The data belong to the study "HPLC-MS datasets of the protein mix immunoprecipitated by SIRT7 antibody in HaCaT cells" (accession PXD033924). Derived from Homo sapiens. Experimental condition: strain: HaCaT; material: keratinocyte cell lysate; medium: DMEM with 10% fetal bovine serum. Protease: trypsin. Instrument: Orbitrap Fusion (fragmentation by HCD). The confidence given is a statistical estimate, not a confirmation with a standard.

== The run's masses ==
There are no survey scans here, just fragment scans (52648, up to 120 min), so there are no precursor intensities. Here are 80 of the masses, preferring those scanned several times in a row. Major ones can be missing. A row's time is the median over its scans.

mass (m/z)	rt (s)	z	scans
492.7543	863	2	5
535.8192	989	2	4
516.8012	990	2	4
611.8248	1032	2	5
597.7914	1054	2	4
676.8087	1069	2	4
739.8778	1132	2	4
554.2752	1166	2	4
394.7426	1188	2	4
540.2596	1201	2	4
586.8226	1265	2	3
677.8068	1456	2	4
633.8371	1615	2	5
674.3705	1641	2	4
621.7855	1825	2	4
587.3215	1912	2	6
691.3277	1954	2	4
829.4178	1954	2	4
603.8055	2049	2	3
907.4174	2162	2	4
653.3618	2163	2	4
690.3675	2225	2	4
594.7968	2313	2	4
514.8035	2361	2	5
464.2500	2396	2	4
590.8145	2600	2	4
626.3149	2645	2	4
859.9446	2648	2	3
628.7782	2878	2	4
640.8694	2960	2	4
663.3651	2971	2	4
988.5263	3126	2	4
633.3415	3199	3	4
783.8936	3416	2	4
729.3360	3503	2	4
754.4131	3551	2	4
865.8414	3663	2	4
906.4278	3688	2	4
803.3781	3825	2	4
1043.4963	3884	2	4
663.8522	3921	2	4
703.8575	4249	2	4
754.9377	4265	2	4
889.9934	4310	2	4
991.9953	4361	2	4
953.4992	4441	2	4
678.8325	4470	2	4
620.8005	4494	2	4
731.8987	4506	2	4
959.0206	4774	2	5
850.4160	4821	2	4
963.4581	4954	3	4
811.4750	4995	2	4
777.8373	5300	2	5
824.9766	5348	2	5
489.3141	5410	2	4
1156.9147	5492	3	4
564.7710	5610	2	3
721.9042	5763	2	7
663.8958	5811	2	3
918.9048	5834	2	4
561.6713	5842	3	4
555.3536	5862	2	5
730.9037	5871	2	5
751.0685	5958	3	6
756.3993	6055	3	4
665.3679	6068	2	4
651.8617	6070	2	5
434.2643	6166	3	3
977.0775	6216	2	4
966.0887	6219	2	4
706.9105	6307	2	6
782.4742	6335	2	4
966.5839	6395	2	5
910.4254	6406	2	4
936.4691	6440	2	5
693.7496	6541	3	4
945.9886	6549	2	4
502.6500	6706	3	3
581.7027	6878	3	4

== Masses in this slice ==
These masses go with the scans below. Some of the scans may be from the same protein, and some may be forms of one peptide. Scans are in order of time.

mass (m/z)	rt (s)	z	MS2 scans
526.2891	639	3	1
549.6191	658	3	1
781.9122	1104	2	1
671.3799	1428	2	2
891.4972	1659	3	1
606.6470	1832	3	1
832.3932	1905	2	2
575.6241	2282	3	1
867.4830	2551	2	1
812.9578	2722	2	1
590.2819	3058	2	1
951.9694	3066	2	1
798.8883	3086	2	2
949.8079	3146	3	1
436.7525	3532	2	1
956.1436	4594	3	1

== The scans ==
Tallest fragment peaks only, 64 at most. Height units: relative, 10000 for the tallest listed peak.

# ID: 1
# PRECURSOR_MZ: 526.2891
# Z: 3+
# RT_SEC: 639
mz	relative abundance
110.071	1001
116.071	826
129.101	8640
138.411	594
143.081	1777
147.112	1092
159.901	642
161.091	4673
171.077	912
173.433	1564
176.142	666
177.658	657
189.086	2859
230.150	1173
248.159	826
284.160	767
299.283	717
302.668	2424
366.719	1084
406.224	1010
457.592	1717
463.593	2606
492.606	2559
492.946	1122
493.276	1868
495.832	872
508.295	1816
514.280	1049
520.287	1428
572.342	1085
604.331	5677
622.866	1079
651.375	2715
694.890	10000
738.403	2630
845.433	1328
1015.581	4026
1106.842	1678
Candidates, best first:
- TSSGTKPSVKPTSATK - 0.99
Source protein: Zinc finger protein 638 (ZNF638, Q14966)
Ions assigned:
116.071 y2-17^2
129.101 y1-18
147.112 y1
161.091 a2
171.077 b2-18
189.086 b2
230.150 y2-18
248.159 y2
284.160 int(PSV)
302.668 y6^2
366.719 y7^2
406.224 y4
463.593 y14^3
492.606 y15^3
508.295 y10^2
520.287 parent-18^3
572.342 y11^2
604.331 y6
622.866 y12^2
651.375 y13^2
694.890 y14^2
738.403 y15^2
845.433 b9
1015.581 y10

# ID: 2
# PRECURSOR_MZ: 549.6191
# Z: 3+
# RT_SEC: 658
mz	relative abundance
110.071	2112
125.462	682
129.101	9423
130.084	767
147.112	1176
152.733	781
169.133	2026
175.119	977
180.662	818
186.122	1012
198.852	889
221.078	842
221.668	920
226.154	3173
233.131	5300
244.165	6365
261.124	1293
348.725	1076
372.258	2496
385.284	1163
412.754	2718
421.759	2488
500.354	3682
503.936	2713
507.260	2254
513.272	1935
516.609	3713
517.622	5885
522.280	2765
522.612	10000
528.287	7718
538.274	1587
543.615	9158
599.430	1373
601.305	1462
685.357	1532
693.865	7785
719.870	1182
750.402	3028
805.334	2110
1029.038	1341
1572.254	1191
Candidates, best first:
- M(ox)LGKDEDENVKKPK - 0.99
Source protein: Nucleolar protein 14 (NOP14, P78316)
Ions assigned:
129.101 y1-18
130.084 y1-17
147.112 y1
186.122 int(GK)
226.154 y2-18
233.131 a2
244.165 y2
261.124 b2
348.725 y6-17^2
372.258 y3
412.754 y7-18^2
421.759 y7^2
500.354 y4
528.287 parent-64^3
543.615 parent-18^3
599.430 y5
601.305 y10^2
685.357 y12-17^2
693.865 y12^2
750.402 y13^2
805.334 b7

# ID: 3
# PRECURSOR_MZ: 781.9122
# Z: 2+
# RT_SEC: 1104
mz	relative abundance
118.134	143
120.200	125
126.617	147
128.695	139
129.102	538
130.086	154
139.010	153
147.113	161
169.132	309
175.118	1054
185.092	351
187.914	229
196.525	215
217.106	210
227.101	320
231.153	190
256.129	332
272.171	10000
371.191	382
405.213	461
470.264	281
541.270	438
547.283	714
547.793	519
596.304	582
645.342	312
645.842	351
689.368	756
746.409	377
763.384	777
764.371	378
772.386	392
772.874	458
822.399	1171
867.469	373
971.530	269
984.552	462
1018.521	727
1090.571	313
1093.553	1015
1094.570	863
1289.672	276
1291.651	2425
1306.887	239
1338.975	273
Candidates, best first:
- TTAPVPEPTKPGDPR - 0.99
Source protein: Zinc finger CCCH domain-containing protein 18 (ZC3H18, Q86VM9)
Ions assigned:
175.118 y1
185.092 b2-18
227.101 int(PE)
256.129 b3-18
272.171 y2
371.191 b4
470.264 b5
541.270 y5
547.283 y10^2
596.304 int(PTKPGD)
645.342 y12^2
645.842 y12^2 iso1
867.469 y8
1093.553 y10
1289.672 y12
1291.651 b13

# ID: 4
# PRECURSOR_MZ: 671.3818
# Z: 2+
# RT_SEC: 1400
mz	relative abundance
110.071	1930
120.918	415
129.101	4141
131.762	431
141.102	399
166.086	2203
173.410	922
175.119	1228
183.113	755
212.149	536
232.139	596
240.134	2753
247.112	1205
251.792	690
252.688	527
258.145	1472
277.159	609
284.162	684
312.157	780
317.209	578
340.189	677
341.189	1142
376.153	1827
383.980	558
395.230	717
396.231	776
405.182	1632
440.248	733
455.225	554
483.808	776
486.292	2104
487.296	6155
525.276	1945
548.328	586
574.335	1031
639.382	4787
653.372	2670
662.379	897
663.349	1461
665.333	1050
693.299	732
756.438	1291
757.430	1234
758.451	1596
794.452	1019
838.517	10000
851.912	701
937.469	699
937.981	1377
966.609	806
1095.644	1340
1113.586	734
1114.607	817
Candidates, best first:
- VM(ox)EKPSPLLVGR - 0.90
Source protein: Ras GTPase-activating protein-binding protein 1 (G3BP1, Q13283) (or a close relative)
Ions assigned:
175.119 y1
183.113 b2-64
232.139 y2
247.112 b2
312.157 b3-64
376.153 b3
395.230 int(PSPL)
405.182 int(M(ox)EK)
440.248 b4-64
483.808 y9^2
548.328 y10^2
639.382 parent-64^2
662.379 parent-18^2
838.517 y8
966.609 y9
1095.644 y10

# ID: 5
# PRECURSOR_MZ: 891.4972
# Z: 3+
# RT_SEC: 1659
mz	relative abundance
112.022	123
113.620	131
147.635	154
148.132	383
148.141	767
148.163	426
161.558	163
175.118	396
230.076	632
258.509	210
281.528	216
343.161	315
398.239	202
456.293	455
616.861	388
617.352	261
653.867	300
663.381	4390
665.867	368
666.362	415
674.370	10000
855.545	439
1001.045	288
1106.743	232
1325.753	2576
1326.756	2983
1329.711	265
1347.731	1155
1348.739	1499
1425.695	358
Candidates, best first: none found

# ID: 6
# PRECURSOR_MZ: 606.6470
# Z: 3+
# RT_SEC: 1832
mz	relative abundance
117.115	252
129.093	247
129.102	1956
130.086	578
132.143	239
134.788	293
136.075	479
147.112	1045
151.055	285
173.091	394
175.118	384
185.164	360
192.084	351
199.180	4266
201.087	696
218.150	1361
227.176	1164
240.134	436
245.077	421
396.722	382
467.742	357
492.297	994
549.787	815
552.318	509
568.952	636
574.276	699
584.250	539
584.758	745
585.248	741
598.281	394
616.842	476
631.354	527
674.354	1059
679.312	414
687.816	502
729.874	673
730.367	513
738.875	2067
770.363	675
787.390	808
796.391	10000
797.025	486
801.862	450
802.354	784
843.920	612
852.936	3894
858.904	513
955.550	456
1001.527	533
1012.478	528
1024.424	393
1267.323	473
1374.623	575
Candidates, best first:
- LLDEDEKRPFVEEAK - 0.99
Source protein: Transcription factor SOX-15 (SOX15, O60248)
Ions assigned:
129.102 y1-18
130.086 y1-17
147.112 y1
199.180 a2
201.087 int(EA)
218.150 y2
227.176 b2
245.077 int(DE)
552.318 y9^2
616.842 y10^2
674.354 y11^2
729.874 y12-18^2
730.367 y12-17^2
738.875 y12^2
787.390 y13-18^2
796.391 y13^2
843.920 y14-18^2
852.936 y14^2

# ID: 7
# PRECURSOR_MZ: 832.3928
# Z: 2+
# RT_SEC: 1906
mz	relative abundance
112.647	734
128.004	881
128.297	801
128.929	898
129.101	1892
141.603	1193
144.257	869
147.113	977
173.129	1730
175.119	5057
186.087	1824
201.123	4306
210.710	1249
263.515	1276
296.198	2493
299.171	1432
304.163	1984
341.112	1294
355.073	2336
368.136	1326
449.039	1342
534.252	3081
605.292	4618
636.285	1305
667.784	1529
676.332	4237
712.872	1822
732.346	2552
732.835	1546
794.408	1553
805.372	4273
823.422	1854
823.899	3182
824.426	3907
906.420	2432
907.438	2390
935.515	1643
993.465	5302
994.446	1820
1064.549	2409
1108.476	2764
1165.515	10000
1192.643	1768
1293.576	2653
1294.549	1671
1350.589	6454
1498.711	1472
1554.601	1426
Candidates, best first:
- LSLGQGDSTEAATEER - 0.99
Source protein: Protein FAM83H (FAM83H, Q6ZRV2)
Ions assigned:
173.129 a2
175.119 y1
186.087 int(GQ)
201.123 b2
296.198 b3-18
299.171 int(LGQ)
304.163 y2
534.252 y4
605.292 y5
676.332 y6
732.346 y14^2
805.372 y7
823.899 parent-17^2
906.420 y8
993.465 y9
1108.476 y10
1165.515 y11
1293.576 y12
1350.589 y13

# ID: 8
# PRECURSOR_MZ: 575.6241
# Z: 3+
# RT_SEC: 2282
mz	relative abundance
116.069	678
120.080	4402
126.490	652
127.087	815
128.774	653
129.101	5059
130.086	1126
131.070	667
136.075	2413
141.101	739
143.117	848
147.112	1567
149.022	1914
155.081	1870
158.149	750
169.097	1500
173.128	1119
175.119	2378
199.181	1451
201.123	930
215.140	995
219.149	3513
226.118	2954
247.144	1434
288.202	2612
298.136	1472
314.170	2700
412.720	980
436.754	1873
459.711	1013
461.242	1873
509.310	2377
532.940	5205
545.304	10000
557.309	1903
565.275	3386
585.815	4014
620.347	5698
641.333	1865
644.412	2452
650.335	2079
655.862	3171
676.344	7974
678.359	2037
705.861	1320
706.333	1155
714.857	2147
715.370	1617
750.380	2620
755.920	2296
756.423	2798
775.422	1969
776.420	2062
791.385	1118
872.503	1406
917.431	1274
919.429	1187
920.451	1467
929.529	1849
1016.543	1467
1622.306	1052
Candidates, best first:
- AGPAEEGPSGPMEVLRK - 0.99
Source protein: Protein FAM83H (FAM83H, Q6ZRV2)
Ions assigned:
129.101 y1-18
130.086 y1-17
147.112 y1
226.118 b3
436.754 y7^2
532.940 y15^3
557.309 y10^2
585.815 y11^2
641.333 y12-18^2
644.412 y5
650.335 y12^2
705.861 y13-18^2
714.857 y13^2
750.380 y14^2
872.503 y7
929.529 y8
1016.543 y9

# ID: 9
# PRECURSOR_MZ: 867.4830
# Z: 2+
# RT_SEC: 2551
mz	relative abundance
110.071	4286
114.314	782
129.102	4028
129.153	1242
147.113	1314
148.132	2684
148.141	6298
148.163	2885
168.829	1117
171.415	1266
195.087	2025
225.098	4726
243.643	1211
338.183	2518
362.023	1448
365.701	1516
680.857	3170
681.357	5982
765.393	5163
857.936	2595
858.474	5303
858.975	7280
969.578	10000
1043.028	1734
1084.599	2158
Candidates, best first:
- HSIAQLDPEALGNIKK - 0.90
Source protein: Borealin (CDCA8, Q53HL2)
Ions assigned:
110.071 immonium H
129.102 y1-18
147.113 y1
225.098 b2
338.183 b3
765.393 b7
858.474 parent-18^2
858.975 parent-17^2
969.578 y9
1084.599 y10

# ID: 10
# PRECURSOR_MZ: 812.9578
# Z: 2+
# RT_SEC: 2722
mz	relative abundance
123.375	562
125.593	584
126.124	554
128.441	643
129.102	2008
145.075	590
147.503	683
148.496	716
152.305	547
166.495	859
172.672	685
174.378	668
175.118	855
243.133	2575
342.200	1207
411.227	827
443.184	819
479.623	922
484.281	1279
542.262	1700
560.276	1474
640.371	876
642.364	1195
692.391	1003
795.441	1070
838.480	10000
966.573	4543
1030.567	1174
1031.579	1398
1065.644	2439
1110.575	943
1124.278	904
Candidates, best first:
- LEVSMVKPTPGLTPR - 0.99
Source protein: Borealin (CDCA8, Q53HL2)
Ions assigned:
175.118 y1
243.133 b2
342.200 b3
411.227 b4-18
542.262 b5-18
560.276 b5
640.371 y6
642.364 y12^2
838.480 y8
966.573 y9
1065.644 y10

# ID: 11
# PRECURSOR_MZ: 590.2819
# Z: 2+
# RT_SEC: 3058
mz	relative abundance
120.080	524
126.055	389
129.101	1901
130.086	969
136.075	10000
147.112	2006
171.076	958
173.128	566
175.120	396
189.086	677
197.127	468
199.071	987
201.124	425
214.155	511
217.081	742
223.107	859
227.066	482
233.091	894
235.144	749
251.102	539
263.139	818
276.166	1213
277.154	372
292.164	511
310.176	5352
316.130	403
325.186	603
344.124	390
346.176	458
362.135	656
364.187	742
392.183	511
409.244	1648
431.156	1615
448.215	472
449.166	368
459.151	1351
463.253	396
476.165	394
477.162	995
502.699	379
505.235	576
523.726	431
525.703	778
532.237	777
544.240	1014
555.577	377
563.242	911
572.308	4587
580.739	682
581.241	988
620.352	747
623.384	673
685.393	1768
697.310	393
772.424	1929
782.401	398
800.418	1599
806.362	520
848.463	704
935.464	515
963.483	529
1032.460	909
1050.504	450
Candidates, best first:
- ESYS(fo)IYVYK - 0.90
Source protein: Histone H2B type 1-J (H2BC11, P06899) (or a close relative)
Ions assigned:
129.101 y1-18
130.086 y1-17
136.075 immonium Y
147.112 y1
189.086 a2
199.071 b2-18
217.081 b2
223.107 int(SY-28)
233.091 int(SY-18)
235.144 int(YV-28)
251.102 int(SY)
263.139 int(YV)
277.154 int(IY)
292.164 y2-18
310.176 y2
362.135 b3-18
392.183 int(YS(fo)I)
409.244 y3
477.162 b4-18
572.308 y4
685.393 y5
782.401 y6-18
800.418 y6
963.483 y7
1050.504 y8

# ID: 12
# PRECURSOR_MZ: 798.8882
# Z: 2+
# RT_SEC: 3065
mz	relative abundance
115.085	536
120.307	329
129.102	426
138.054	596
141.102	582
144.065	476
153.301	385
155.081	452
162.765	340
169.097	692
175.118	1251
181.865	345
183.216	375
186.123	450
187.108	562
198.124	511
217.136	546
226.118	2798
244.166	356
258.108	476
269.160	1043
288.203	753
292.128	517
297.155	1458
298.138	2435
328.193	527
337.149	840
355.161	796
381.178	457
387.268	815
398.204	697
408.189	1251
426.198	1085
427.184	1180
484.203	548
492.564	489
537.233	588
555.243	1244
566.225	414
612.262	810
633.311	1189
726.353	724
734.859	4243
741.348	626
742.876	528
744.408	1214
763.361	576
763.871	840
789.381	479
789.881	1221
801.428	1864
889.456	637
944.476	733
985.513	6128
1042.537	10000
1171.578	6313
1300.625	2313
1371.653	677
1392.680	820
Relative to scan 8, the neutral mass is about 128.09 Da lighter. The peaks in common include that scan's b3. Shifted by that mass: that scan's y7 to 744.408 (y6 here), y8 to 801.428 (y7 here).
Candidates, best first:
- AGPAEEGPSGPMEVLR - 0.99
Source protein: Protein FAM83H (FAM83H, Q6ZRV2)
Ions assigned:
141.102 int(PA-28)
155.081 int(GP)
169.097 int(PA)
175.118 y1
198.124 a3
226.118 b3
269.160 a4
288.203 y2
297.155 b4
298.138 int(PAE)
355.161 int(GPAE)
387.268 y3
398.204 a5
408.189 b5-18
426.198 b5
427.184 int(PAEE)
484.203 int(PAEEG)
537.233 b6-18
555.243 b6
612.262 b7
726.353 y14-17^2
734.859 y14^2
744.408 y6
763.361 y15^2
789.881 parent-18^2
801.428 y7
985.513 y9
1042.537 y10
1171.578 y11
1300.625 y12
1371.653 y13

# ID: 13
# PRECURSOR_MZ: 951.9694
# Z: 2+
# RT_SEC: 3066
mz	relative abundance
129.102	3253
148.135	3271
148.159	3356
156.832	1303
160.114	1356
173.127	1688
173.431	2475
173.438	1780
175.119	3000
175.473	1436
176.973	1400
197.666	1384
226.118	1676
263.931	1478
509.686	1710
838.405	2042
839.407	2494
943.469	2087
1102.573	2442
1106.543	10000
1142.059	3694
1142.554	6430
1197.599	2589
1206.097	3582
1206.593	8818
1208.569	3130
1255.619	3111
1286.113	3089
Candidates, best first: none found

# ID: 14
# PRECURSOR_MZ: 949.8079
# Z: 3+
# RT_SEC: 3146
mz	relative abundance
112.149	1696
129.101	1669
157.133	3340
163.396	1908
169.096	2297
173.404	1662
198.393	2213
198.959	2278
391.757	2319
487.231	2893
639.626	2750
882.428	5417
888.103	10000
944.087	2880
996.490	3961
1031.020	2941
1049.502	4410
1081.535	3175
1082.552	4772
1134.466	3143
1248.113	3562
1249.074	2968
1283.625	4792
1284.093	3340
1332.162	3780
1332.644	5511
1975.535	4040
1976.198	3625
Candidates, best first:
- LAPASNMTSQRPVSSTGIN(deam)FDNPSVQK - 0.35
- LAPASNMTSQRPVSSTGINFDN(deam)PSVQK - 0.10
- LAPASNMTSQRPVSSTGINFDNPSVQ(deam)K - 0.05
- anything else - 0.50
Source protein: Nuclear receptor coactivator 5 (NCOA5, Q9HCD5), if the peptide is right
Ions assigned (top candidate):
157.133 a2
1031.020 b20^2
1049.502 y9
1248.113 y23^2
1283.625 y24^2
1332.162 y25^2

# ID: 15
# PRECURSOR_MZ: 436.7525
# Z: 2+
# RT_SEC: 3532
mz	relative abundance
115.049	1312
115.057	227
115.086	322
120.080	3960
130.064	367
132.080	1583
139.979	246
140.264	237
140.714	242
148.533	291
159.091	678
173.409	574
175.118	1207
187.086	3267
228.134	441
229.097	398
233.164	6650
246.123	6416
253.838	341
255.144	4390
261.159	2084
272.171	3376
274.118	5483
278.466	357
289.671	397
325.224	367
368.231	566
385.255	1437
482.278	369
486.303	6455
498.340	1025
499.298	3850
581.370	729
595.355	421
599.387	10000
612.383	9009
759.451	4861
Candidates, best first:
- SWITIPR - 0.99
Source protein: Centromere protein C (CENPC, Q03188)
Ions assigned:
159.091 immonium W
175.118 y1
246.123 a2
255.144 y2-17
272.171 y2
274.118 b2
368.231 y3-17
385.255 y3
486.303 y4
581.370 y5-18
599.387 y5

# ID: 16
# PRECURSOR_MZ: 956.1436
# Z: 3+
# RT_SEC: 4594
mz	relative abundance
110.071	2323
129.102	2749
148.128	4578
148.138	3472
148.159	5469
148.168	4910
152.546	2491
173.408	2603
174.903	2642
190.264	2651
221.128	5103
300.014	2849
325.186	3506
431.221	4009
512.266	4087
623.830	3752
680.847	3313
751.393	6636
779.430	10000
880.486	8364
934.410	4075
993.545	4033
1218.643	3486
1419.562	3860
Candidates, best first: unassigned

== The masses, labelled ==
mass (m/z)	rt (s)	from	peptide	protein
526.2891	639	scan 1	TSSGTKPSVKPTSATK	ZNF638
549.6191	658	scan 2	M(ox)LGKDEDENVKKPK	NOP14
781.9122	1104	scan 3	TTAPVPEPTKPGDPR	ZC3H18
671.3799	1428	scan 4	VM(ox)EKPSPLLVGR	G3BP1 (or a close relative)
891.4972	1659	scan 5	unassigned	-
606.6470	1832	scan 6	LLDEDEKRPFVEEAK	SOX15
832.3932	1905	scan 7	LSLGQGDSTEAATEER	FAM83H
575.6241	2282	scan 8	AGPAEEGPSGPMEVLRK	FAM83H
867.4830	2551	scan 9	HSIAQLDPEALGNIKK	CDCA8
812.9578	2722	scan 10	LEVSMVKPTPGLTPR	CDCA8
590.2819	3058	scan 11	ESYS(fo)IYVYK	H2BC11 (or a close relative)
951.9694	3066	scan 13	unassigned	-
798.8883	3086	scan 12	AGPAEEGPSGPMEVLR	FAM83H
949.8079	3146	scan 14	LAPASNMTSQRPVSSTGIN(deam)FDNPSVQK (only a guess)	NCOA5, if the peptide is right
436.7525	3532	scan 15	SWITIPR	CENPC
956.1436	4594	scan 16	unassigned	-

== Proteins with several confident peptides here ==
- Scans 7, 8 and 12: 3 peptides of Protein FAM83H (FAM83H, Q6ZRV2). These scans cover residues 948-964 and 1002-1017 of its 1179 residues.
- Scans 9 and 10: 2 peptides of Borealin (CDCA8, Q53HL2). These scans cover residues 177-191 and 249-264 of its 280 residues.